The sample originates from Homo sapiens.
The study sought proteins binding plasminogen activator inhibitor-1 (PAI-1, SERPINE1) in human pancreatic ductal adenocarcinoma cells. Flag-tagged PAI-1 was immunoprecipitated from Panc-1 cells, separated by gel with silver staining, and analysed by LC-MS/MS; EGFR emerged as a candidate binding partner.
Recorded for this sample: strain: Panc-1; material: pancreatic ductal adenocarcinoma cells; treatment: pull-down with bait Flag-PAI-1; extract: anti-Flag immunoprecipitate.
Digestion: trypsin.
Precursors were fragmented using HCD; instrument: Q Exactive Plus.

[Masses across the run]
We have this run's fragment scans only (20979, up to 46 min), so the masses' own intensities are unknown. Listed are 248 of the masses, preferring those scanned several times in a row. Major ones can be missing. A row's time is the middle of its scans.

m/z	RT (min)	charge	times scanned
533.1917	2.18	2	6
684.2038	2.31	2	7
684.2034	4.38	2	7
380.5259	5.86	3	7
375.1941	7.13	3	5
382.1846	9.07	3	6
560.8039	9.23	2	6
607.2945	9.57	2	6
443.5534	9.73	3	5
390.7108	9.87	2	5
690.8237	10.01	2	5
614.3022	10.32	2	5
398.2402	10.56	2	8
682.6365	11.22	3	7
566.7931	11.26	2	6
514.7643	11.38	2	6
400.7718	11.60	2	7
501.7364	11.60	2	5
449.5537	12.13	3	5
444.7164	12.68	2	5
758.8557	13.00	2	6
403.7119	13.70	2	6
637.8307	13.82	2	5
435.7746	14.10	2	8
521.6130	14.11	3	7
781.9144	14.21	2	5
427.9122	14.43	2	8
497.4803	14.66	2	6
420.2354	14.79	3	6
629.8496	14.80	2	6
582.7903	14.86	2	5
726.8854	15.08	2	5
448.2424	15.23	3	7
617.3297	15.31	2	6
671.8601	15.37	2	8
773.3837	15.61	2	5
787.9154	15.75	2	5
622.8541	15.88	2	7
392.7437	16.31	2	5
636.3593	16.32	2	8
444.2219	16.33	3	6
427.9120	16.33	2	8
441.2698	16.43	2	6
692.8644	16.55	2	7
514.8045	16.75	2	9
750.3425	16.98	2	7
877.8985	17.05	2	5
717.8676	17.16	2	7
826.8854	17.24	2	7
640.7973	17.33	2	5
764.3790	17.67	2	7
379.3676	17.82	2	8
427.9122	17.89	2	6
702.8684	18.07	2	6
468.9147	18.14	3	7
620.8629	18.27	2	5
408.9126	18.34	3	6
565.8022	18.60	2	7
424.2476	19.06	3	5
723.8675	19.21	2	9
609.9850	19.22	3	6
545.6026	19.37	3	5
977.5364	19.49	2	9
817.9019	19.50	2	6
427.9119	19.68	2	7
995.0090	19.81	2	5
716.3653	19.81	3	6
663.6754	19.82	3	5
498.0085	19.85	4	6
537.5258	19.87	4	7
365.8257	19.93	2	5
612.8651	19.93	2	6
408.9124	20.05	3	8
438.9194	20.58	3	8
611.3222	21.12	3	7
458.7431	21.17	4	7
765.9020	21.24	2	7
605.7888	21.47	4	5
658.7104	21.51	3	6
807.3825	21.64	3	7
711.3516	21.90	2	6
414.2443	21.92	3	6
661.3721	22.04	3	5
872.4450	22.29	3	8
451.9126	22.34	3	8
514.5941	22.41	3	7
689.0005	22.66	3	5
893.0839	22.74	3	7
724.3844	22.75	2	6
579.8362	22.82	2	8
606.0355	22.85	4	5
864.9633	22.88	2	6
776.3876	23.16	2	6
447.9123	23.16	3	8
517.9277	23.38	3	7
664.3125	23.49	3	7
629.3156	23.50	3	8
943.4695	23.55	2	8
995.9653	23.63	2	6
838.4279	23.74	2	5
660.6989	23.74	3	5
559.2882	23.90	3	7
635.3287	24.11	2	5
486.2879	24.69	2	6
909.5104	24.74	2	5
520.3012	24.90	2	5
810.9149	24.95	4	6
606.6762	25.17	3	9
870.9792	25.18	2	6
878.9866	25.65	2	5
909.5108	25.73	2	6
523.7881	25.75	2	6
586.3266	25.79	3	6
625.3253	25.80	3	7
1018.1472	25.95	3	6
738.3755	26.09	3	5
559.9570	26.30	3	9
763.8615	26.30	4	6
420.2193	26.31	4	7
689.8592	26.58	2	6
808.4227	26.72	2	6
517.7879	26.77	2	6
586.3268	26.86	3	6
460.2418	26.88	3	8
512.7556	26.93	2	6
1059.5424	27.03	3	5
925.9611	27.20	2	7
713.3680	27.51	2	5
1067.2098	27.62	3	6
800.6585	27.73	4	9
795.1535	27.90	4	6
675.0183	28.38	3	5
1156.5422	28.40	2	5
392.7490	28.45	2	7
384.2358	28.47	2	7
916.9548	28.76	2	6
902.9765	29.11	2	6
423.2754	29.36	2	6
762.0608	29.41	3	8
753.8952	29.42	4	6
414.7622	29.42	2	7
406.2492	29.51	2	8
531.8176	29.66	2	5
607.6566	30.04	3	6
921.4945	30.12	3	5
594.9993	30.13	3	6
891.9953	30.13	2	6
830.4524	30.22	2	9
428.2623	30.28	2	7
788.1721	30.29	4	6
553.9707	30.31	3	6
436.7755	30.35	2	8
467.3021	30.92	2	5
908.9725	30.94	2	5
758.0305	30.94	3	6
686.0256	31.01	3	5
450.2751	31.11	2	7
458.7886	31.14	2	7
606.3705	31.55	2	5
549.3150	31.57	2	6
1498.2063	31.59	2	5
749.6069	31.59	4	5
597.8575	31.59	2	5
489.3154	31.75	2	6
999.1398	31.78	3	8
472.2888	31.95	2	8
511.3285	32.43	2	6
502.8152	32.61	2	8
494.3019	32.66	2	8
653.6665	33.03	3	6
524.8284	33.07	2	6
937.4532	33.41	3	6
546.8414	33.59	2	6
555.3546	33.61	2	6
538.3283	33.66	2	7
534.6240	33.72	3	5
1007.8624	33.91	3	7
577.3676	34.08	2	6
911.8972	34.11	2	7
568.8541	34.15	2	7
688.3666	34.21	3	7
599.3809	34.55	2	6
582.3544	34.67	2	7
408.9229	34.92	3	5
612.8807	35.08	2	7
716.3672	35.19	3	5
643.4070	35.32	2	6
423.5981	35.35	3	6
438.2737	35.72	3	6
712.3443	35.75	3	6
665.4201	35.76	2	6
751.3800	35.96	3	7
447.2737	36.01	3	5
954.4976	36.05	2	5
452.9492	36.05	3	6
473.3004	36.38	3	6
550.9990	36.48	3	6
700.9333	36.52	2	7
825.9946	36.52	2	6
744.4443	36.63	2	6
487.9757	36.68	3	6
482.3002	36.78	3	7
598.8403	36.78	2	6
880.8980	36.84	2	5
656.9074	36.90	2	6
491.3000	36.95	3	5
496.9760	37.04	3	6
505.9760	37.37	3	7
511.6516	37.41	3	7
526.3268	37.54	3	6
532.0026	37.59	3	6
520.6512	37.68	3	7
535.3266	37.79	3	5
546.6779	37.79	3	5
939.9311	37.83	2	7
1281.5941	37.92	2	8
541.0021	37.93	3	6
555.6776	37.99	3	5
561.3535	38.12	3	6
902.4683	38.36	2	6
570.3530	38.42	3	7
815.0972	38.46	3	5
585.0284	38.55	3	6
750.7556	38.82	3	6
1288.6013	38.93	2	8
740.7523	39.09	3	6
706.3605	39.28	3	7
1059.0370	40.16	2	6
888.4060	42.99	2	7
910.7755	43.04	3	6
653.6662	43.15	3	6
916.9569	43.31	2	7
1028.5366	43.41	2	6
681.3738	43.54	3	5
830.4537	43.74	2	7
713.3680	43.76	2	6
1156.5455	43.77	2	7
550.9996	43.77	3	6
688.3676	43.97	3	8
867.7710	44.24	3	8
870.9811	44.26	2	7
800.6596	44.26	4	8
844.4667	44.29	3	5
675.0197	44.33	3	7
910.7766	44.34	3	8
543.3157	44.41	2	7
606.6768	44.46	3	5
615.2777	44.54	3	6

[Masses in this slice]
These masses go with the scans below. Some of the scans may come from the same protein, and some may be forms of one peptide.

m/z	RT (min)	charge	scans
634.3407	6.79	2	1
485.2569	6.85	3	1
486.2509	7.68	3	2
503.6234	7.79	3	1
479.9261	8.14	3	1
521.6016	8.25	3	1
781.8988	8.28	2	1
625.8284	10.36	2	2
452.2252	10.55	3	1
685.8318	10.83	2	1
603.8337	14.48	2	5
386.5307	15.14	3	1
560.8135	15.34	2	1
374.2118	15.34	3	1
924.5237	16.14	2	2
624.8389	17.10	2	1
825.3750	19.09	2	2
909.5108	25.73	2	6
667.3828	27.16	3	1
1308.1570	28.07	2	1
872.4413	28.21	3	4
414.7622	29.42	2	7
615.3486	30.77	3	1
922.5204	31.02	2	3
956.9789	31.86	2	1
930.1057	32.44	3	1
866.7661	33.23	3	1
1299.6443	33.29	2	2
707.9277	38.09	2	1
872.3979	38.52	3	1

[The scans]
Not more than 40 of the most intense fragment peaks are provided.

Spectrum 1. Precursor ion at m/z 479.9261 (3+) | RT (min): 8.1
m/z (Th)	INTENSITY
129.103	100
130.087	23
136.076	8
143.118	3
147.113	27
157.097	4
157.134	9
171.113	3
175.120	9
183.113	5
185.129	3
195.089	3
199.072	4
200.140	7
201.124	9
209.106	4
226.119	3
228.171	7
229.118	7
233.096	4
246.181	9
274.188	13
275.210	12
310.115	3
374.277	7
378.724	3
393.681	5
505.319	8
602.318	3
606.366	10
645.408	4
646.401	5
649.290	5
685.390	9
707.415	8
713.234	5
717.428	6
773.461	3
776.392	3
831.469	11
Fragment ions: y(1) +K = 147.113, y(2) +K = 275.210, y(3) +V = 374.277, y(4) +M = 505.319, y(5) +T = 606.366, y(6) +T = 707.415, b(2) +AK = 200.140, b(6) = 602.318, y(1)-H2O = 129.103, y(1)-NH3 = 130.087, b(2)-NH3 = 183.113
Putative peptide: AKLDSSETTMVKK [firm, 99%]

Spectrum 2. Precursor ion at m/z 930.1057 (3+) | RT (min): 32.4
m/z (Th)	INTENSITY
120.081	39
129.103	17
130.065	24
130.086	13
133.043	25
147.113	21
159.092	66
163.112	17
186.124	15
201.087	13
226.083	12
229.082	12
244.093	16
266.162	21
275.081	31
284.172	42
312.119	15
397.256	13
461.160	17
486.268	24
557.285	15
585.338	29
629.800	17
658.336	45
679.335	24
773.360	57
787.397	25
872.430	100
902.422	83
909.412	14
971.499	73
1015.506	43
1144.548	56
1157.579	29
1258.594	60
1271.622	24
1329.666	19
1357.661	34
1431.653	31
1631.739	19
Fragment ions: y(1) +K = 147.113, y(2) +H = 284.172, y(3) +L = 397.256, y(4) +C[Carbamidomethyl] = 557.285, y(5) +T = 658.336, y(6) +D = 773.360, y(7) +V = 872.430, y(8) +V = 971.499, y(9) +W = 1157.579, y(10) +N = 1271.622, y(11) +C[Carbamidomethyl] = 1431.653, b(4) = 486.268, b(5) +V = 585.338, b(7) +SD = 787.397, b(8) +D = 902.422, b(9) +L = 1015.506, b(10) +E = 1144.548, b(11) +N = 1258.594, b(11)++ = 629.800, b(12) +V = 1357.661, b(12)++ = 679.335, b(14) +C[Carbamidomethyl]N = 1631.739, b(15)++ +W = 909.412, y(1)-H2O = 129.103, y(1)-NH3 = 130.086, y(2)-H2O = 266.162, a(12) = 1329.666, int EN-H2O = 226.083, int EN = 244.093, int C[Carbamidomethyl]N = 275.081, int C[Carbamidomethyl]NW = 461.160, imm(C(cam)) = 133.043, imm(W) = 159.092
Putative peptide: SRLEVSDDLENVC[Carbamidomethyl]NWVVDTC[Carbamidomethyl]LHK [firm, 99%]

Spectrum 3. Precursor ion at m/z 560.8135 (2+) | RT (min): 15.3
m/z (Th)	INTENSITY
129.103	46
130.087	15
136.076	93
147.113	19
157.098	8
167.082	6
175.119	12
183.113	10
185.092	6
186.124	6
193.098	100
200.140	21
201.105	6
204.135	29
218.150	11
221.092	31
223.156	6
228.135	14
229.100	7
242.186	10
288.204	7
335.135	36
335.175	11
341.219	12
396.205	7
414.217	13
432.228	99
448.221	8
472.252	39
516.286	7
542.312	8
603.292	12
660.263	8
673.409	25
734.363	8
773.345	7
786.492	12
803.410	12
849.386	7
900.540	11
Fragment ions: y(1) +K = 147.113, y(2) +G = 204.135, y(3) +M = 335.175, y(4) +P = 432.228, y(6) +LK = 673.409, y(7) +L = 786.492, y(8) +N = 900.540, b(2) +GY = 221.092, b(3) +N = 335.135, b(4) +L = 448.221, y(1)-H2O = 129.103, y(1)-NH3 = 130.087, y(2)-H2O = 186.124, y(4)-H2O = 414.217, a(2) = 193.098, int NL-CO = 200.140, int PM-CO = 201.105, int NL = 228.135, int PM = 229.100, int LK = 242.186, int NLL = 341.219, imm(Y) = 136.076
Putative peptide: GYNLLKPMGK [firm, 99%]

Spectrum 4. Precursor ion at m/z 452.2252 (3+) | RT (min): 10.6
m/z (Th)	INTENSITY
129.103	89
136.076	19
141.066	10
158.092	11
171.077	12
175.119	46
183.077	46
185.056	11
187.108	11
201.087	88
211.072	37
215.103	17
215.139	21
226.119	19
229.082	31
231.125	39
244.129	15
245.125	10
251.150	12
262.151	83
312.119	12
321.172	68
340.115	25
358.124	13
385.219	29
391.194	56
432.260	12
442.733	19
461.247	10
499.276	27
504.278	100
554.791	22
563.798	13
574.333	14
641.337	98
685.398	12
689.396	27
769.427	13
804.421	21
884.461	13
Fragment ions: y(1) +R = 175.119, y(2) +S = 262.151, y(3) +E = 391.194, y(4) +L = 504.278, y(5) +H = 641.337, y(5)++ = 321.172, y(6) +K = 769.427, y(6)++ = 385.219, y(7) +D = 884.461, y(7)++ = 442.733, y(8)++ +L = 499.276, y(9)++ +E = 563.798, b(2) +[Delta:H(2)C(2)]-DS = 229.082, b(3) +E = 358.124, y(1)-NH3 = 158.092, y(2)-NH3 = 245.125, y(4)-NH3++ = 244.129, y(9)-H2O++ = 554.791, b(2)-H2O = 211.072, b(3)-H2O = 340.115, a(2) = 201.087, int HL = 251.150
Putative peptide: [Delta:H(2)C(2)]-DSELDKHLESR [good, 90%]

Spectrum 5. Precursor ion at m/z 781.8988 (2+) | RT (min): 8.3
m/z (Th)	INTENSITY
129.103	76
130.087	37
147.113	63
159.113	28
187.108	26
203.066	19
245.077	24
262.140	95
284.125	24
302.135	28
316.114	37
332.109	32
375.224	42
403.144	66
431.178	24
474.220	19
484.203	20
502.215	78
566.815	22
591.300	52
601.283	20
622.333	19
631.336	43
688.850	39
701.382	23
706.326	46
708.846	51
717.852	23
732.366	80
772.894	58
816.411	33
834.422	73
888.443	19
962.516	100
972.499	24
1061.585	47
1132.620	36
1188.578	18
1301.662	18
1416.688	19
Fragment ions: y(1) +K = 147.113, y(2) +D = 262.140, y(3) +L = 375.224, y(5) +SE = 591.300, y(6) +D = 706.326, y(7) +K = 834.422, y(8) +K = 962.516, y(9) +V = 1061.585, y(10) +A = 1132.620, y(10)++ = 566.815, y(11)++ +E = 631.336, y(12)++ +D = 688.850, y(13)++ +S = 732.366, b(2) +VS = 187.108, b(3) +D = 302.135, b(4) +E = 431.178, b(5) +A = 502.215, b(6) +V = 601.283, b(9) +KKD = 972.499, b(11) +SE = 1188.578, b(12) +L = 1301.662, b(13) +D = 1416.688, b(13)++ = 708.846, y(1)-H2O = 129.103, y(1)-NH3 = 130.087, y(7)-H2O = 816.411, y(11)-H2O++ = 622.333, b(3)-H2O = 284.125, b(5)-H2O = 484.203, a(2) = 159.113, a(5) = 474.220, precursor-H2O++ = 772.894, int SD = 203.066, int DE = 245.077, int DEA = 316.114, int SDE = 332.109, int SDEA = 403.144
Putative peptide: VSDEAVKKDSELDK [firm, 99%]

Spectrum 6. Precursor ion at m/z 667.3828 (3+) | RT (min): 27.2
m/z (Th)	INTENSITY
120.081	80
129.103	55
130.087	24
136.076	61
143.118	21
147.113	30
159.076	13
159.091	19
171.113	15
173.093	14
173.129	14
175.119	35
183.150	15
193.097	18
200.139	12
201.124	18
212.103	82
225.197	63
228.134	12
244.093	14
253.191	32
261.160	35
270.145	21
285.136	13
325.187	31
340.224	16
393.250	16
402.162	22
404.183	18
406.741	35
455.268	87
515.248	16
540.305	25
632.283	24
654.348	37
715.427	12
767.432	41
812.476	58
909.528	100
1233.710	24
Fragment ions: y(1) +R = 175.119, y(8) = 715.427, y(9) +P = 812.476, y(9)++ = 406.741, y(10) +P = 909.528, y(10)++ = 455.268, y(13) +PNL = 1233.710, b(2) +[Delta:H(2)C(2)]-IL = 253.191, b(3) +S = 340.224, b(5) +AE = 540.305, b(6) +N = 654.348, b(7) +I = 767.432, b(4)-H2O = 393.250, a(2) = 225.197, int GL-CO = 143.118, int SA = 159.076, int GL = 171.113, int LS-CO = 173.129, int NI-CO = 200.139, int LS = 201.124, int PN = 212.103, int NI = 228.134, int EN = 244.093, int NIP = 325.187, int SAEN = 402.162
Putative peptide: [Delta:H(2)C(2)]-ILSAENIPNLPPGGGLAGKR [tentative, 40%]

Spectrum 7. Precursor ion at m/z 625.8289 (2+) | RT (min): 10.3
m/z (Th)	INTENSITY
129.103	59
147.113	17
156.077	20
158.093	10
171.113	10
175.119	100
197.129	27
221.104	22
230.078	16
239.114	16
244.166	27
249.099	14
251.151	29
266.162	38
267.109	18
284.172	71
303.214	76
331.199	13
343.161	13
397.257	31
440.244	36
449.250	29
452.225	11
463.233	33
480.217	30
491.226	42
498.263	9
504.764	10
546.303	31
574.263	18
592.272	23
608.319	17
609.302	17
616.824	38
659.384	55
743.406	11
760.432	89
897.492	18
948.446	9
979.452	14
Fragment ions: y(1) +R = 175.119, y(2) +K = 303.214, y(4) +NE = 546.303, y(5) +L = 659.384, y(6) +T = 760.432, y(7) +H = 897.492, y(7)++ = 449.250, b(4) = 491.226, b(5) +T = 592.272, b(8) +LNE = 948.446, y(1)-NH3 = 158.093, y(6)-NH3 = 743.406, y(7)-H2O++ = 440.244, y(8)-H2O++ = 504.764, b(5)-H2O = 574.263, a(2) = 197.129, a(4) = 463.233, precursor-H2O++ = 616.824, int HT-H2O = 221.104, int HT = 239.114, int EH-H2O = 249.099, int EH = 267.109
Putative peptide: [Gln->pyro-Glu]-QIEHTLNEKR [firm, 99%]

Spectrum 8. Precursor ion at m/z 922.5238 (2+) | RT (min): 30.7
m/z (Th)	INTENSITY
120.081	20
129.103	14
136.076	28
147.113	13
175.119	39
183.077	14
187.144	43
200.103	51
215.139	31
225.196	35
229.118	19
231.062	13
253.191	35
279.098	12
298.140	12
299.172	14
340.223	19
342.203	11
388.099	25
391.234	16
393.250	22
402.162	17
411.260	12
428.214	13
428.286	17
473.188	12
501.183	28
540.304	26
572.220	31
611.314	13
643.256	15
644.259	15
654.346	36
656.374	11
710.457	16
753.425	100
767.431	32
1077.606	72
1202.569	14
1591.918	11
Fragment ions: y(1) +K = 147.113, y(8) = 656.374, y(9) +P = 753.425, y(12) +PNL = 1077.606, b(2) +[Delta:H(2)C(2)]-IL = 253.191, b(3) +S = 340.223, b(4) +A = 411.260, b(5) +E = 540.304, b(6) +N = 654.346, b(7) +I = 767.431, y(1)-H2O = 129.103, b(4)-H2O = 393.250, a(2) = 225.196, int GGLA = 299.172, int SAEN = 402.162, int AENI = 428.214
Putative peptide: [Delta:H(2)C(2)]-ILSAENIPNLPPGGGLAGK [good, 90%]

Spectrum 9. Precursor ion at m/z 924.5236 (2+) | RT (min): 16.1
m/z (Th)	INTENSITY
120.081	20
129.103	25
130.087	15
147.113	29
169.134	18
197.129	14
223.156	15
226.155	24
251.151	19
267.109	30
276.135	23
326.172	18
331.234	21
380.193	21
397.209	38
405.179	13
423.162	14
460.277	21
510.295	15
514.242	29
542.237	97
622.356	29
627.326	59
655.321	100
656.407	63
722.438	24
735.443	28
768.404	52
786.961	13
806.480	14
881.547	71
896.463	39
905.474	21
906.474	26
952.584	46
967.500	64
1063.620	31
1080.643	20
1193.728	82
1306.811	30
Fragment ions: y(1) +K = 147.113, y(3) +AI = 331.234, y(4) +E = 460.277, y(8) = 881.547, y(9) +A = 952.584, y(10) +Q = 1080.643, y(11) +I = 1193.728, y(12) +I = 1306.811, y(13)++ +H = 722.438, y(14)++ +E = 786.961, b(2) +FQ = 276.135, b(3) +E = 405.179, b(4) +H = 542.237, b(5) +I = 655.321, b(6) +I = 768.404, b(7) +Q = 896.463, b(8) +A = 967.500, y(1)-H2O = 129.103, y(1)-NH3 = 130.087, y(10)-NH3 = 1063.620, a(4) = 514.242, a(5) = 627.326, int PV-CO = 169.134, int PV = 197.129, int HI-CO = 223.156, int PK = 226.155, int HI = 251.151, int EH = 267.109, int PVE = 326.172, int EHI = 380.193, int PVEA = 397.209, int PVEAI = 510.295, int PKPVEA = 622.356, imm(F) = 120.081
Putative peptide: FQEHIIQAPKPVEAIK [firm, 99%]

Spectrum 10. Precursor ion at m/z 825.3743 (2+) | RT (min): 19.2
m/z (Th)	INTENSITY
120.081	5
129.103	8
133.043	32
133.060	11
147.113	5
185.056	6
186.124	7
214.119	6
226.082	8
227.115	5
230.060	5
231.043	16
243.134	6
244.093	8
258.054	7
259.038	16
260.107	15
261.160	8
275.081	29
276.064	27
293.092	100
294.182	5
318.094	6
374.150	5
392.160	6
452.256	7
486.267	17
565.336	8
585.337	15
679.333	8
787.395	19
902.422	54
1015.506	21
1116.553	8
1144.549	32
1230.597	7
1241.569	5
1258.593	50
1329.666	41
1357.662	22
Compared with scan 2, the neutral mass is about 1138.56 Da lighter. The peaks in common include scan 2's b(5), b(7), b(8), b(9), b(10), b(11), b(12) and b(12)++. Moved by the same mass: scan 2's y(10) to 133.060 (y(1) here), y(11) to 293.092 (y(2) here).
Fragment ions: y(1) +N = 133.060, y(2) +C[Carbamidomethyl] = 293.092, y(3) +V = 392.160, b(4) = 486.267, b(5) +V = 585.337, b(7) +SD = 787.395, b(8) +D = 902.422, b(9) +L = 1015.506, b(10) +E = 1144.549, b(11) +N = 1258.593, b(12) +V = 1357.662, b(12)++ = 679.333, y(2)-H2O = 275.081, y(2)-NH3 = 276.064, y(3)-H2O = 374.150, b(2)-NH3 = 227.115, b(11)-NH3 = 1241.569, a(10) = 1116.553, a(11) = 1230.597, a(12) = 1329.666, int NV-CO = 186.124, int NV = 214.119, int EN-H2O = 226.082, int LE = 243.134, int EN = 244.093, int VC[Carbamidomethyl] = 260.107, int SDD = 318.094, imm(C(cam)) = 133.043
Putative peptide: SRLEVSDDLENVC[Carbamidomethyl]N [firm, 99%]

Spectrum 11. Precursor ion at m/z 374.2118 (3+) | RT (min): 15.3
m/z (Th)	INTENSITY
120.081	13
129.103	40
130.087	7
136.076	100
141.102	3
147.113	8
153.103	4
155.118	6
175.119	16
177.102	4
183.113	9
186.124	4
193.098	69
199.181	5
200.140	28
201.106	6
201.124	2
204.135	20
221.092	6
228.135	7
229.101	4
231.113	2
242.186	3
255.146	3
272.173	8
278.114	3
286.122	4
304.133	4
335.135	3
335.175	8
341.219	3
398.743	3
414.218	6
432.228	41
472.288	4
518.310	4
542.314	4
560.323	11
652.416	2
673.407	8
Same neutral mass as scan 3, in a different charge state and at about the same time. The peaks in common include scan 3's b(2), b(3), y(1), y(2), y(3), y(4) and y(6).
Fragment ions: y(1) +K = 147.113, y(2) +G = 204.135, y(3) +M = 335.175, y(4) +P = 432.228, y(5) +K = 560.323, y(6) +L = 673.407, b(2) +GY = 221.092, b(3) +N = 335.135, y(1)-H2O = 129.103, y(1)-NH3 = 130.087, y(2)-H2O = 186.124, y(4)-H2O = 414.218, a(2) = 193.098, int NL-CO = 200.140, int PM-CO = 201.106, int NL = 228.135, int PM = 229.101, int LK = 242.186, int YN = 278.114, int PMG = 286.122, int NLL = 341.219, imm(Y) = 136.076
Putative peptide: GYNLLKPMGK [firm, 99%]

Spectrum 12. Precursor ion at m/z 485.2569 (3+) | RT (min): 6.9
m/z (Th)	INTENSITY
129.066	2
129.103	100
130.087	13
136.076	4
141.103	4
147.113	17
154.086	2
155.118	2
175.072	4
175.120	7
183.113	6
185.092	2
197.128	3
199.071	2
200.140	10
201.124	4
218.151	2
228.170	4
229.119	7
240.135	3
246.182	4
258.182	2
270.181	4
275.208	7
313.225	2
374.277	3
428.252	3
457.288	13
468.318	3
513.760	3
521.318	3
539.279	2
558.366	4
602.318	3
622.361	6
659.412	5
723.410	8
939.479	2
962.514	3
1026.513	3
Compared with scan 1, this peptide measures about 15.99 Da heavier. Recurring here: scan 1's b(2), b(6), y(1), y(2) and y(3). Moved by the same mass: that scan's y(4) to 521.318, y(5) to 622.361, y(6) to 723.410.
Fragment ions: y(1) +K = 147.113, y(2) +K = 275.208, y(3) +V = 374.277, y(4) +M[Oxidation] = 521.318, y(5) +T = 622.361, y(6) +T = 723.410, y(8) +SE = 939.479, y(9) +S = 1026.513, y(9)++ = 513.760, b(2) +AK = 200.140, b(3) +L = 313.225, b(4) +D = 428.252, b(6) +SS = 602.318, y(1)-H2O = 129.103, y(1)-NH3 = 130.087, y(2)-NH3 = 258.182, y(5)-CH4SO = 558.366, y(6)-CH4SO = 659.412, y(9)-CH4SO = 962.514, b(2)-NH3 = 183.113
Putative peptide: AKLDSSETTM[Oxidation]VKK [firm, 99%]

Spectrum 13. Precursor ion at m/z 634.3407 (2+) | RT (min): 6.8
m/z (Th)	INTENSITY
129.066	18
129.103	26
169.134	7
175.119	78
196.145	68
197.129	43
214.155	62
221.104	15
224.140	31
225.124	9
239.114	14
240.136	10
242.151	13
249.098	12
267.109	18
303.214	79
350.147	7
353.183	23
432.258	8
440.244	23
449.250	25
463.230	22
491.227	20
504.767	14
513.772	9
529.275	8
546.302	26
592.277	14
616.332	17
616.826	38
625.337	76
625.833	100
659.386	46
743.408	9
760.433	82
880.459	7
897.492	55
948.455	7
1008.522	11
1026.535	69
Against scan 7, this peptide measures about 17.02 Da heavier. Recurring here: scan 7's y(1), y(2), y(4), y(5), y(6), y(7) and y(7)++.
Fragment ions: y(1) +R = 175.119, y(2) +K = 303.214, y(3) +E = 432.258, y(4) +N = 546.302, y(5) +L = 659.386, y(6) +T = 760.433, y(7) +H = 897.492, y(7)++ = 449.250, y(8) +E = 1026.535, y(8)++ = 513.772, b(2) +QI = 242.151, y(4)-NH3 = 529.275, y(6)-NH3 = 743.408, y(7)-NH3 = 880.459, y(7)-H2O++ = 440.244, y(8)-H2O = 1008.522, y(8)-H2O++ = 504.767, b(2)-H2O = 224.140, b(2)-NH3 = 225.124, b(3)-H2O = 353.183, b(4)-NH3 = 491.227, b(5)-NH3 = 592.277, a(2) = 214.155, precursor-H2O++ = 625.337, precursor-NH3++ = 625.833, int HT-H2O = 221.104, int HT = 239.114, int EH-H2O = 249.098, int EH = 267.109
Putative peptide: QIEHTLNEKR [firm, 99%]

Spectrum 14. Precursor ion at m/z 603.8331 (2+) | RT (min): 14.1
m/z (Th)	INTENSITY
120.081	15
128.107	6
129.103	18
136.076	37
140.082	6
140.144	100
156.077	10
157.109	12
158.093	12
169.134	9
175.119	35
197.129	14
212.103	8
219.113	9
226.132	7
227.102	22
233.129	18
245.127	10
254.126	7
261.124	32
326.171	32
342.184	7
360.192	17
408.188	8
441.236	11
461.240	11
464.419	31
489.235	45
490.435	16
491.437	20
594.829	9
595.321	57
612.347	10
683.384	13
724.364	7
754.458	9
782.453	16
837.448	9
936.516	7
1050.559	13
Fragment ions: y(1) +R = 175.119, y(5) = 595.321, y(6) +E = 724.364, y(7) +I = 837.448, y(8) +V = 936.516, y(9) +N = 1050.559, b(5) = 612.347, b(6) +A = 683.384, b(7) +V = 782.453, y(1)-H2O = 157.109, y(1)-NH3 = 158.093, y(2)-NH3 = 245.127, y(3)-NH3 = 408.188, b(2)-NH3 = 254.126, a(7) = 754.458, precursor-H2O++ = 594.829, imm(Y) = 136.076
Putative peptide: RNVIEAVYSR [firm, 99%]

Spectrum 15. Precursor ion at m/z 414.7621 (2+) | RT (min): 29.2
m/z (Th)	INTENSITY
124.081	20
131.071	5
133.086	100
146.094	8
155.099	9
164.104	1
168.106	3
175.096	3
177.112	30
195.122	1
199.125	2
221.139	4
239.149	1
Fragment ions: -
Putative peptide: no reliable match

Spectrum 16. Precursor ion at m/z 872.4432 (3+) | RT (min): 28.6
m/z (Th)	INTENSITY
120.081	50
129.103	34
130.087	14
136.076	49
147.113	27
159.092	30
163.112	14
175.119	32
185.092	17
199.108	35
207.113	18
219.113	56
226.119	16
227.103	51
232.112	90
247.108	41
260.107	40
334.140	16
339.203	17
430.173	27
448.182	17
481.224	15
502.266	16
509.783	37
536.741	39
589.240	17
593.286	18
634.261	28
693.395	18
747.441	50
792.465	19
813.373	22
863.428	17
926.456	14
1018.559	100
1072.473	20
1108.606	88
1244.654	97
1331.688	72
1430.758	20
Fragment ions: y(1) +R = 175.119, y(5) = 693.395, y(6) +V = 792.465, y(8) +PE = 1018.559, y(8)++ = 509.783, y(10) +PE = 1244.654, y(11) +S = 1331.688, y(12) +V = 1430.758, b(2) +C[Carbamidomethyl]V = 260.107, b(10) = 1072.473, b(10)++ = 536.741, b(11)++ +L = 593.286, a(2) = 232.112, int SP = 185.092, int PT = 199.108, int PE = 227.103, imm(Y) = 136.076
Putative peptide: C[Carbamidomethyl]VDGKGPTEQLVSPEPEVYEILR [good, 90%]

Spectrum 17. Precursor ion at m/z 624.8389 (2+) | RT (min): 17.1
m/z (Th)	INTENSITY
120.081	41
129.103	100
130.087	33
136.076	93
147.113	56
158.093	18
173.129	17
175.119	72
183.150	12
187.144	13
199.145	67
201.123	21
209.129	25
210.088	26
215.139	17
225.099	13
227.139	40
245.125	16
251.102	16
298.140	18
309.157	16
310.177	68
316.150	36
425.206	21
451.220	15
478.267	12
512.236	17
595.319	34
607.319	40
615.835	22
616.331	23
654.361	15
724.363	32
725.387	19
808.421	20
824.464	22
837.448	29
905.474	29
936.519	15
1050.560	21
Relative to scan 14, the neutral mass is about 42.01 Da heavier. The peaks in common include that scan's y(1), y(5), y(6), y(7), y(8) and y(9). Shifted by that mass: scan 14's b(5) to 654.361, b(6) to 725.387, b(7) to 824.464.
Fragment ions: y(1) +R = 175.119, y(5) = 595.319, y(6) +E = 724.363, y(7) +I = 837.448, y(8) +V = 936.519, y(9) +N = 1050.560, b(5) = 654.361, b(6) +A = 725.387, b(7) +V = 824.464, y(1)-NH3 = 158.093, y(2)-NH3 = 245.125, precursor-H2O++ = 615.835, precursor-NH3++ = 616.331, imm(Y) = 136.076
Putative peptide: [Acetyl]-RNVIEAVYSR [good, 85%]

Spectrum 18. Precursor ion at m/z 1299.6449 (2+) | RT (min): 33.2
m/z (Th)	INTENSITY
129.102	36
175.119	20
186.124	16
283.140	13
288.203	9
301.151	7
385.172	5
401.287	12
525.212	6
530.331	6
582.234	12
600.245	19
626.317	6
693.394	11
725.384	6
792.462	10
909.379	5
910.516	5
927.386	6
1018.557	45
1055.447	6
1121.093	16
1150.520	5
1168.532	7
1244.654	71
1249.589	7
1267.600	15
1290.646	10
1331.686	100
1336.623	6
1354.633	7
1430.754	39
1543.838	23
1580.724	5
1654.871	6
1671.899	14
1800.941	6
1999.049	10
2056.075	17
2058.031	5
Relative to scan 16, the neutral mass is about 17.03 Da lighter. Recurring here: scan 16's y(1), y(5), y(6), y(8), y(10), y(11) and y(12). Moved by the same mass: scan 16's b(10) to 1055.447.
Fragment ions: y(1) +R = 175.119, y(2) +L = 288.203, y(3) +I = 401.287, y(4) +E = 530.331, y(5) +Y = 693.394, y(6) +V = 792.462, y(8) +PE = 1018.557, y(10) +PE = 1244.654, y(11) +S = 1331.686, y(12) +V = 1430.754, y(13) +L = 1543.838, y(14) +Q = 1671.899, y(15) +E = 1800.941, y(17) +PT = 1999.049, y(18) +G = 2056.075, y(20)++ +GK = 1121.093, b(6) = 600.245, b(9) +PTE = 927.386, b(10) +Q = 1055.447, b(11) +L = 1168.532, b(12) +V = 1267.600, b(13) +S = 1354.633, b(15) +PE = 1580.724, y(14)-NH3 = 1654.871, b(5)-H2O = 525.212, b(6)-H2O = 582.234, b(9)-H2O = 909.379, b(11)-H2O = 1150.520, b(12)-H2O = 1249.589, b(13)-H2O = 1336.623, precursor-H2O++ = 1290.646, int GK = 186.124, int DGK = 301.151, int GPTE = 385.172
Putative peptide: C[Pyro-carbamidomethyl]VDGKGPTEQLVSPEPEVYEILR [fair, 70%]

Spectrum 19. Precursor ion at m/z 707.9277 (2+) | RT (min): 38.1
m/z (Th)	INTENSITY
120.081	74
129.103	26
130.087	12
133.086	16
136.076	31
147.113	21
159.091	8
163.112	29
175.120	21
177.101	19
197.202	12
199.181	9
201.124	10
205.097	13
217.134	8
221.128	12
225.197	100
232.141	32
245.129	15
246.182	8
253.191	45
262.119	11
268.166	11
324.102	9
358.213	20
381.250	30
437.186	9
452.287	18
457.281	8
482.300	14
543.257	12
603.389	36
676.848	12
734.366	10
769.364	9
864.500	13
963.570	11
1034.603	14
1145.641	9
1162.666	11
Fragment ions: y(1) +K = 147.113, y(2) +V = 246.182, y(5) +PFL = 603.389, y(7) +NF = 864.500, y(8) +V = 963.570, y(9) +A = 1034.603, y(10) +Q = 1162.666, b(2) +[Delta:H(2)C(2)]-IL = 253.191, b(3) +Q = 381.250, b(4) +A = 452.287, y(1)-H2O = 129.103, y(1)-NH3 = 130.087, y(10)-NH3 = 1145.641, a(2) = 225.197, int FP-CO = 217.134, int FP = 245.129, int NF = 262.119, int PFL = 358.213, int PFLV = 457.281, imm(F) = 120.081
Putative peptide: [Delta:H(2)C(2)]-ILQAVNFPFLVK [good, 85%]

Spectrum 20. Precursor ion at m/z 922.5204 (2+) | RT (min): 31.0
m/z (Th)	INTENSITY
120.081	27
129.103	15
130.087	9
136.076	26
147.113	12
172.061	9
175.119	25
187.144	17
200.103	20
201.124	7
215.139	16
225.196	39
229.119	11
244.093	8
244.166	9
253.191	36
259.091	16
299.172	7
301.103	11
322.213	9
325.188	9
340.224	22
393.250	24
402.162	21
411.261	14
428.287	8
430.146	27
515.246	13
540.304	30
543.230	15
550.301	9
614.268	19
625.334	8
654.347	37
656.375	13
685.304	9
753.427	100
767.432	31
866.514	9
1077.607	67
The same precursor as scan 8 and at about the same time. The peaks in common include that scan's b(4), b(5), b(6), b(7), y(1), y(8), y(9) and y(12).
Fragment ions: y(1) +K = 147.113, y(8) = 656.375, y(9) +P = 753.427, y(10) +L = 866.514, y(12) +PN = 1077.607, b(2) +[Delta:H(2)C(2)]-IL = 253.191, b(3) +S = 340.224, b(4) +A = 411.261, b(5) +E = 540.304, b(6) +N = 654.347, b(7) +I = 767.432, y(1)-H2O = 129.103, y(1)-NH3 = 130.087, b(3)-H2O = 322.213, b(4)-H2O = 393.250, a(2) = 225.196, int LS = 201.124, int EN = 244.093, int GGLA = 299.172, int NIP = 325.188, int SAEN = 402.162
Putative peptide: [Delta:H(2)C(2)]-ILSAENIPNLPPGGGLAGK [good, 90%]

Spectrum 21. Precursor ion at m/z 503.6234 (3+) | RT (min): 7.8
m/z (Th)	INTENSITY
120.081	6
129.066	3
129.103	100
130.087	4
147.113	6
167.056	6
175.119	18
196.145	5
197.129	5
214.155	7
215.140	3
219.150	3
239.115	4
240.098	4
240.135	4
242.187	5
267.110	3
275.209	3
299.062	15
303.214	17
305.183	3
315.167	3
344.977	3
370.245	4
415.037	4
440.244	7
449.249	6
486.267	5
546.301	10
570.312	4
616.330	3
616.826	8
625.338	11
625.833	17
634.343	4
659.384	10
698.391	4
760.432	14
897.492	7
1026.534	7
Against scan 13, the neutral mass is about 241.18 Da heavier. Shared peaks include that scan's y(1), y(2), y(4), y(5), y(6), y(7), y(7)++ and y(8).
Fragment ions: y(1) +R = 175.119, y(2) +K = 303.214, y(4) +NE = 546.301, y(5) +L = 659.384, y(6) +T = 760.432, y(7) +H = 897.492, y(7)++ = 449.249, y(8) +E = 1026.534, y(9)++ +I = 570.312, y(10)++ +Q = 634.343, y(11)++ +K = 698.391, b(2) +LK = 242.187, b(3) +Q = 370.245, y(7)-H2O++ = 440.244, y(10)-H2O++ = 625.338, y(10)-NH3++ = 625.833, int TL-H2O = 197.129, int TL = 215.140, int HT = 239.115, int EH = 267.110
Putative peptide: LKQIEHTLNEKR [firm, 99%]

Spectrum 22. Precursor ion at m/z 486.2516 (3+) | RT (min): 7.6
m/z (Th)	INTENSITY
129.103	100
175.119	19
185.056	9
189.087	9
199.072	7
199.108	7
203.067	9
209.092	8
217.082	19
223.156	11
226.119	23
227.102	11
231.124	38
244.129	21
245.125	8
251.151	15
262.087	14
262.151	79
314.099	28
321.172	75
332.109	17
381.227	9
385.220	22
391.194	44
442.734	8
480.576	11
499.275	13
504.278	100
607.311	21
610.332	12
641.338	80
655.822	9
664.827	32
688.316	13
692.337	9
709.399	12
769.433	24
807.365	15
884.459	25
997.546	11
Compared with scan 4, the neutral mass is about 102.08 Da heavier. The peaks in common include that scan's y(4), y(5), y(5)++, y(6), y(6)++, y(7), y(7)++ and y(8)++.
Fragment ions: y(1) +R = 175.119, y(2) +S = 262.151, y(3) +E = 391.194, y(4) +L = 504.278, y(5) +H = 641.338, y(5)++ = 321.172, y(6) +K = 769.433, y(6)++ = 385.220, y(7) +D = 884.459, y(7)++ = 442.734, y(8) +L = 997.546, y(8)++ = 499.275, y(10)++ +SE = 607.311, y(11)++ +D = 664.827, b(2) +KD = 244.129, b(6) = 688.316, y(2)-NH3 = 245.125, y(11)-H2O++ = 655.822, b(2)-H2O = 226.119, b(2)-NH3 = 227.102, precursor-NH3+++ = 480.576, int DS-H2O = 185.056, int SE-CO = 189.087, int SE-H2O = 199.072, int DS = 203.067, int SE = 217.082, int HL-CO = 223.156, int HL = 251.151, int DSE-H2O = 314.099, int DSE = 332.109
Putative peptide: KDSELDKHLESR [firm, 99%]

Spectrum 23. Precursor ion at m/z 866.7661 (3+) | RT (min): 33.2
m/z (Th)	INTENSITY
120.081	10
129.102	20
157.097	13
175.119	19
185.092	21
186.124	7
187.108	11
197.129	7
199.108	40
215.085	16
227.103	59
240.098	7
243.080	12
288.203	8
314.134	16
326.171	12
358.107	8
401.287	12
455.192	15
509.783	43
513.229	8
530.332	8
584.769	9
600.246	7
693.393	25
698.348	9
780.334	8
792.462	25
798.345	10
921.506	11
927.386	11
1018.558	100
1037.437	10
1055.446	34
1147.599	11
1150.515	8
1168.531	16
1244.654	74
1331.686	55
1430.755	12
Relative to scan 16, this peptide measures about 17.03 Da lighter. The peaks in common include that scan's y(1), y(5), y(6), y(8), y(8)++, y(10), y(11) and y(12). Shifted by that mass, divided by the ion's charge: that scan's b(2) to 243.080, b(10) to 1055.446, b(11)++ to 584.769.
Fragment ions: y(1) +R = 175.119, y(2) +L = 288.203, y(3) +I = 401.287, y(4) +E = 530.332, y(5) +Y = 693.393, y(6) +V = 792.462, y(7) +E = 921.506, y(8) +P = 1018.558, y(8)++ = 509.783, y(9) +E = 1147.599, y(10) +P = 1244.654, y(11) +S = 1331.686, y(12) +V = 1430.755, b(2) +C[Pyro-carbamidomethyl]V = 243.080, b(3) +D = 358.107, b(6) +GKG = 600.246, b(8) +PT = 798.345, b(9) +E = 927.386, b(10) +Q = 1055.446, b(11) +L = 1168.531, b(11)++ = 584.769, b(8)-H2O = 780.334, b(9)-H2O++ = 455.192, b(10)-H2O = 1037.437, b(11)-H2O = 1150.515, a(2) = 215.085, int SP-CO = 157.097, int SP = 185.092, int GK = 186.124, int VS = 187.108, int PT = 199.108, int PE = 227.103, int SPE = 314.134, int PEV = 326.171
Putative peptide: C[Pyro-carbamidomethyl]VDGKGPTEQLVSPEPEVYEILR [fair, 75%]

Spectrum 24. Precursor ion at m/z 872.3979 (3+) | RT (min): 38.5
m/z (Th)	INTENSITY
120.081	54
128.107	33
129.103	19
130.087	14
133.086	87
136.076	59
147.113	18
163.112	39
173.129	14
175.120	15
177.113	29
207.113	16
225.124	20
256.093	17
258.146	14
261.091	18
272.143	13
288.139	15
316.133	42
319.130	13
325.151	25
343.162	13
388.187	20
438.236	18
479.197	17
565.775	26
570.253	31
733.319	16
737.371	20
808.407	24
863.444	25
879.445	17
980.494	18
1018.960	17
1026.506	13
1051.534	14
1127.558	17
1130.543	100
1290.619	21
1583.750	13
Fragment ions: y(1) +R = 175.120, y(10) = 1130.543, y(10)++ = 565.775, b(2) +[Delta:H(2)C(2)]-DN = 256.093, b(5) +SNL = 570.253, b(6) +Y = 733.319, imm(F) = 120.081, imm(Y) = 136.076
Putative peptide: [Delta:H(2)C(2)]-DNSNLYMVMEYVPGGEMFSHLR [speculative, 30%]

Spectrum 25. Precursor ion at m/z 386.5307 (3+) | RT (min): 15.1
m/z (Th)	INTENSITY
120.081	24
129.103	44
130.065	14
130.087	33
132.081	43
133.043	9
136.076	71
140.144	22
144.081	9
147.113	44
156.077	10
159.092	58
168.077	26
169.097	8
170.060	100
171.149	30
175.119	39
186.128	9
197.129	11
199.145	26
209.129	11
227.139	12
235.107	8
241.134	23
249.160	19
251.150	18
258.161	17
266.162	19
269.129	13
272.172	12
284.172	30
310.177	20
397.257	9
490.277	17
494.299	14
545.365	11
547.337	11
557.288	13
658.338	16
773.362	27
Against scan 2, this peptide measures about 1630.72 Da lighter. Recurring here: scan 2's y(1), y(2), y(3), y(4), y(5) and y(6).
Fragment ions: y(1) +K = 147.113, y(2) +H = 284.172, y(3) +L = 397.257, y(4) +C[Carbamidomethyl] = 557.288, y(5) +T = 658.338, y(6) +D = 773.362, y(1)-H2O = 129.103, y(1)-NH3 = 130.087, y(2)-H2O = 266.162, a(2) = 258.161, imm(C(cam)) = 133.043, imm(W) = 159.092
Putative peptide: WVVDTC[Carbamidomethyl]LHK [firm, 99%]

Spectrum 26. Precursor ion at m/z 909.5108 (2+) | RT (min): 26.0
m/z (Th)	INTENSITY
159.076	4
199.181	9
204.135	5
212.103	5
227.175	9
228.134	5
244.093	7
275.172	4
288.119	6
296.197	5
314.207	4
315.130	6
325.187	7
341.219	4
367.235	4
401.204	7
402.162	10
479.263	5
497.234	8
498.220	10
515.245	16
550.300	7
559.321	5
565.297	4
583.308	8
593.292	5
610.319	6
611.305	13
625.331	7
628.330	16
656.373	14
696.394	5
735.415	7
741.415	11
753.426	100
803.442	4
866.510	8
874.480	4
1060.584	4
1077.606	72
Relative to scan 20, the neutral mass is about 26.02 Da lighter. The peaks in common include that scan's y(8), y(9), y(10) and y(12). Moved by the same mass: that scan's b(2) to 227.175, b(3) to 314.207, b(6) to 628.330, b(7) to 741.415.
Fragment ions: y(2) +GK = 204.135, y(3) +A = 275.172, y(7) = 559.321, y(8) +P = 656.373, y(9) +P = 753.426, y(10) +L = 866.510, y(12) +PN = 1077.606, b(2) +IL = 227.175, b(3) +S = 314.207, b(6) +AEN = 628.330, b(7) +I = 741.415, y(12)-NH3 = 1060.584, b(3)-H2O = 296.197, b(4)-H2O = 367.235, b(6)-H2O = 610.319, b(6)-NH3 = 611.305, a(2) = 199.181, int SA = 159.076, int PN = 212.103, int NI = 228.134, int EN = 244.093, int SAE = 288.119, int AEN = 315.130, int NIP = 325.187, int LSAE = 401.204, int SAEN = 402.162, int PPGGGL = 479.263
Putative peptide: ILSAENIPNLPPGGGLAGK [firm, 99%]

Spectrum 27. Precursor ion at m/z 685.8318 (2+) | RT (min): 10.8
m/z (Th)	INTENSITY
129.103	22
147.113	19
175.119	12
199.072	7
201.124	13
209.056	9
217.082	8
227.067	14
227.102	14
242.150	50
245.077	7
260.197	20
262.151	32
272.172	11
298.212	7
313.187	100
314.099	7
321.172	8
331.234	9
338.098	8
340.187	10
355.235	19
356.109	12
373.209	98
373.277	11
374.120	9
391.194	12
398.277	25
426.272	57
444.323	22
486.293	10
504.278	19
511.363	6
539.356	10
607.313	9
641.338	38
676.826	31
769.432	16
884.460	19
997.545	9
Compared with scan 4, this peptide measures about 16.00 Da heavier. Shared peaks include scan 4's y(1), y(2), y(3), y(4), y(5), y(5)++, y(6) and y(7). Shifted by that mass: scan 4's b(2) to 245.077, b(3) to 374.120.
Fragment ions: y(1) +R = 175.119, y(2) +S = 262.151, y(3) +E = 391.194, y(4) +L = 504.278, y(5) +H = 641.338, y(5)++ = 321.172, y(6) +K = 769.432, y(7) +D = 884.460, y(8) +L = 997.545, y(10)++ +SE = 607.313, b(2) +[Acetyl]-DS = 245.077, b(3) +E = 374.120, b(2)-H2O = 227.067, b(3)-H2O = 356.109, a(2) = 217.082, precursor-H2O++ = 676.826
Putative peptide: [Acetyl]-DSELDKHLESR [good, 85%]

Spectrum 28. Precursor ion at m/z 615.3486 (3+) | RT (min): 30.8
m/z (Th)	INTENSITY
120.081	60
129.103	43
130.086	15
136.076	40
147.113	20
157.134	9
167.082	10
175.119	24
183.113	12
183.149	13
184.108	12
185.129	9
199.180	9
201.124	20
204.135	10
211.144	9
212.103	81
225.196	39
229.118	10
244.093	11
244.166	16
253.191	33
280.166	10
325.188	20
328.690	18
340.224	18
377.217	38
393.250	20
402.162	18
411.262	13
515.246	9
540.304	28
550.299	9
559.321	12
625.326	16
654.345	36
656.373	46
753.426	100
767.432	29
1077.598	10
Same neutral mass as scan 20, in a different charge state and at about the same time. Recurring here: scan 20's b(4), b(5), b(6), b(7), y(1), y(8), y(9) and y(12).
Fragment ions: y(1) +K = 147.113, y(2) +G = 204.135, y(7) = 559.321, y(7)++ = 280.166, y(8) +P = 656.373, y(8)++ = 328.690, y(9) +P = 753.426, y(9)++ = 377.217, y(12) +PNL = 1077.598, b(2) +[Delta:H(2)C(2)]-IL = 253.191, b(3) +S = 340.224, b(4) +A = 411.262, b(5) +E = 540.304, b(6) +N = 654.345, b(7) +I = 767.432, y(1)-H2O = 129.103, y(1)-NH3 = 130.086, b(4)-H2O = 393.250, a(2) = 225.196, int LA-CO = 157.134, int LS-H2O = 183.113, int IP-CO = 183.149, int PN-CO = 184.108, int LA = 185.129, int LS = 201.124, int IP = 211.144, int PN = 212.103, int EN = 244.093, int NIP = 325.188, int SAEN = 402.162
Putative peptide: [Delta:H(2)C(2)]-ILSAENIPNLPPGGGLAGK [good, 90%]

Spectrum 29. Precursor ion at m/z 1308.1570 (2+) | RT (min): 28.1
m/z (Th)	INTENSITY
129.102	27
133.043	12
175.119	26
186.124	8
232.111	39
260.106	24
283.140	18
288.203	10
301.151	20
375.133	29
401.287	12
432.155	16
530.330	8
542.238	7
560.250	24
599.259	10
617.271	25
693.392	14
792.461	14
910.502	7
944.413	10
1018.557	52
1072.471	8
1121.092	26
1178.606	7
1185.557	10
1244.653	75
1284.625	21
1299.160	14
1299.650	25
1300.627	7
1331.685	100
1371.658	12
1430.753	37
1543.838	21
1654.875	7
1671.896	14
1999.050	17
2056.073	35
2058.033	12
Same neutral mass as scan 16, in a different charge state. Shared peaks include scan 16's b(10), y(1), y(5), y(6), y(8), y(10), y(11) and y(12).
Fragment ions: y(1) +R = 175.119, y(2) +L = 288.203, y(3) +I = 401.287, y(4) +E = 530.330, y(5) +Y = 693.392, y(6) +V = 792.461, y(8) +PE = 1018.557, y(10) +PE = 1244.653, y(11) +S = 1331.685, y(12) +V = 1430.753, y(13) +L = 1543.838, y(14) +Q = 1671.896, y(17) +PTE = 1999.050, y(18) +G = 2056.073, y(20)++ +GK = 1121.092, y(21)++ +D = 1178.606, b(2) +C[Carbamidomethyl]V = 260.106, b(3) +D = 375.133, b(4) +G = 432.155, b(5) +K = 560.250, b(6) +G = 617.271, b(9) +PTE = 944.413, b(10) +Q = 1072.471, b(11) +L = 1185.557, b(12) +V = 1284.625, b(13) +S = 1371.658, y(14)-NH3 = 1654.875, b(5)-H2O = 542.238, b(6)-H2O = 599.259, a(1) = 133.043, a(2) = 232.111, precursor-H2O++ = 1299.160, precursor-NH3++ = 1299.650, int GK = 186.124, int DGK = 301.151
Putative peptide: C[Carbamidomethyl]VDGKGPTEQLVSPEPEVYEILR [firm, 99%]

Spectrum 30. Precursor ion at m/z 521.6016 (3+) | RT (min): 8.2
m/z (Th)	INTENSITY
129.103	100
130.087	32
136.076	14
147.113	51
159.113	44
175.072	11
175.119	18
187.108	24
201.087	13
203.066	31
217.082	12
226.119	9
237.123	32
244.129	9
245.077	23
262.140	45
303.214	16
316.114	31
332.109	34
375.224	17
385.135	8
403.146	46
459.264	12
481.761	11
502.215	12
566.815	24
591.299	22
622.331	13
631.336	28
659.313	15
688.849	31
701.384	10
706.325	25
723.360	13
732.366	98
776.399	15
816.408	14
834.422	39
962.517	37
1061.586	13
The same neutral mass as scan 5, at another charge and at about the same time. The peaks in common include scan 5's y(6), y(7), y(8), y(9), y(10)++, y(11)++, y(12)++ and y(13)++.
Fragment ions: y(1) +K = 147.113, y(2) +D = 262.140, y(3) +L = 375.224, y(5) +SE = 591.299, y(6) +D = 706.325, y(7) +K = 834.422, y(8) +K = 962.517, y(8)++ = 481.761, y(9) +V = 1061.586, y(10)++ +A = 566.815, y(11)++ +E = 631.336, y(12)++ +D = 688.849, y(13)++ +S = 732.366, b(2) +VS = 187.108, b(5) +DEA = 502.215, y(1)-H2O = 129.103, y(1)-NH3 = 130.087, y(2)-H2O = 244.129, y(7)-H2O = 816.408, y(11)-H2O++ = 622.331, y(13)-H2O++ = 723.360, a(2) = 159.113, int SD-CO = 175.072, int EA = 201.087, int SD = 203.066, int SE = 217.082, int DE = 245.077, int DEA = 316.114, int SDE = 332.109, int SDEA = 403.146
Putative peptide: VSDEAVKKDSELDK [firm, 99%]

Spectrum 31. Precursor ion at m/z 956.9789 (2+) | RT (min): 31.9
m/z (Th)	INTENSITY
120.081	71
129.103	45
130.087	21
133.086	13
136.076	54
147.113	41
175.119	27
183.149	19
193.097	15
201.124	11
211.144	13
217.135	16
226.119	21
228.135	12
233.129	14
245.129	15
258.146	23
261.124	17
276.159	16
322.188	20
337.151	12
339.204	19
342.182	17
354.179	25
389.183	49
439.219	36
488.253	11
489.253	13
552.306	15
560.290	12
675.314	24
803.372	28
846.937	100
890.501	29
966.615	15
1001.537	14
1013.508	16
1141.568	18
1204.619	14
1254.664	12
Fragment ions: y(1) +K = 147.113, y(2) +E = 276.159, y(3) +Y = 439.219, y(4) +I = 552.306, y(7) +PIQ = 890.501, y(10) +ADQ = 1204.619, y(14)++ = 846.937, y(1)-H2O = 129.103, y(1)-NH3 = 130.087, y(2)-H2O = 258.146, y(8)-NH3 = 1001.537, a(2) = 193.097, int PI-CO = 183.149, int PI = 211.144, int PF-CO = 217.135, int QP = 226.119, int YP-CO = 233.129, int PF = 245.129, int YP = 261.124, int QPI = 339.204, int PPF = 342.182, int PPFF = 489.253, int PPFFA = 560.290, int PPFFAD = 675.314, imm(F) = 120.081, imm(Y) = 136.076
Putative peptide: GYPPFFADQPIQIYEK [good, 90%]

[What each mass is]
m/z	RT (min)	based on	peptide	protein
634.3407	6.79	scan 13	QIEHTLNEKR	PRKACA (or a close relative)
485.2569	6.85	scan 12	AKLDSSETTM[Oxidation]VKK	SAE1
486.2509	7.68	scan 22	KDSELDKHLESR	PPM1B
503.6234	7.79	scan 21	LKQIEHTLNEKR	PRKACA (or a close relative)
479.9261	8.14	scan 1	AKLDSSETTMVKK	SAE1
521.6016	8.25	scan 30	VSDEAVKKDSELDK	PPM1B
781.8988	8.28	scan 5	VSDEAVKKDSELDK	PPM1B
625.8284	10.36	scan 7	[Gln->pyro-Glu]-QIEHTLNEKR	PRKACA (or a close relative)
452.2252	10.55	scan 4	[Delta:H(2)C(2)]-DSELDKHLESR	PPM1B
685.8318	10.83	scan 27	[Acetyl]-DSELDKHLESR	PPM1B
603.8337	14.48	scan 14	RNVIEAVYSR	PPM1B
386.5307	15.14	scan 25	WVVDTC[Carbamidomethyl]LHK	PPM1B
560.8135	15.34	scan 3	GYNLLKPMGK	VAT1
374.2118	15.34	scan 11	GYNLLKPMGK	VAT1
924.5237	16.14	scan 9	FQEHIIQAPKPVEAIK	CHORDC1
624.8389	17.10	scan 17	[Acetyl]-RNVIEAVYSR	PPM1B
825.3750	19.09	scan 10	SRLEVSDDLENVC[Carbamidomethyl]N	PPM1B
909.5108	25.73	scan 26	ILSAENIPNLPPGGGLAGK	PPM1B
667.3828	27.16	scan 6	[Delta:H(2)C(2)]-ILSAENIPNLPPGGGLAGKR (only a guess)	PPM1B, if the peptide is right
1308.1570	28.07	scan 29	C[Carbamidomethyl]VDGKGPTEQLVSPEPEVYEILR	PPM1B
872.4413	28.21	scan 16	C[Carbamidomethyl]VDGKGPTEQLVSPEPEVYEILR	PPM1B
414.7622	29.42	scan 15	probably an ethoxylated polymer, in a series 44.026 Da apart in neutral mass	-
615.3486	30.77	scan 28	[Delta:H(2)C(2)]-ILSAENIPNLPPGGGLAGK	PPM1B
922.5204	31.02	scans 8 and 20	[Delta:H(2)C(2)]-ILSAENIPNLPPGGGLAGK	PPM1B
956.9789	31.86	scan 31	GYPPFFADQPIQIYEK	PRKACA (or a close relative)
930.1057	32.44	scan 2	SRLEVSDDLENVC[Carbamidomethyl]NWVVDTC[Carbamidomethyl]LHK	PPM1B
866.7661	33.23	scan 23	C[Pyro-carbamidomethyl]VDGKGPTEQLVSPEPEVYEILR (uncertain)	PPM1B, if the peptide is right
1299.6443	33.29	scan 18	C[Pyro-carbamidomethyl]VDGKGPTEQLVSPEPEVYEILR (uncertain)	PPM1B, if the peptide is right
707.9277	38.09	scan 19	[Delta:H(2)C(2)]-ILQAVNFPFLVK	PRKACA
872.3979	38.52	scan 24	[Delta:H(2)C(2)]-DNSNLYMVMEYVPGGEMFSHLR (only a guess)	PRKACA (or a close relative), if the peptide is right

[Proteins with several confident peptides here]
- Scans 2, 4, 5, 8, 10, 14, 16, 17, 20, 22, 25, 26, 27, 28, 29 and 30: 9 peptides of Protein phosphatase 1B (PPM1B, O75688). These scans cover residues 209-231, 260-282, 301-319 and 341-369 of its 479 residues. Scans 6, 18 and 23 may belong here too.
- Scans 7, 13, 19, 21 and 31: 4 peptides of cAMP-dependent protein kinase catalytic subunit alpha (PRKACA, P17612). These scans cover residues 83-106 and 235-250 of its 351 residues. 3 of the peptides could also come from a close relative. Scan 24 may belong here too.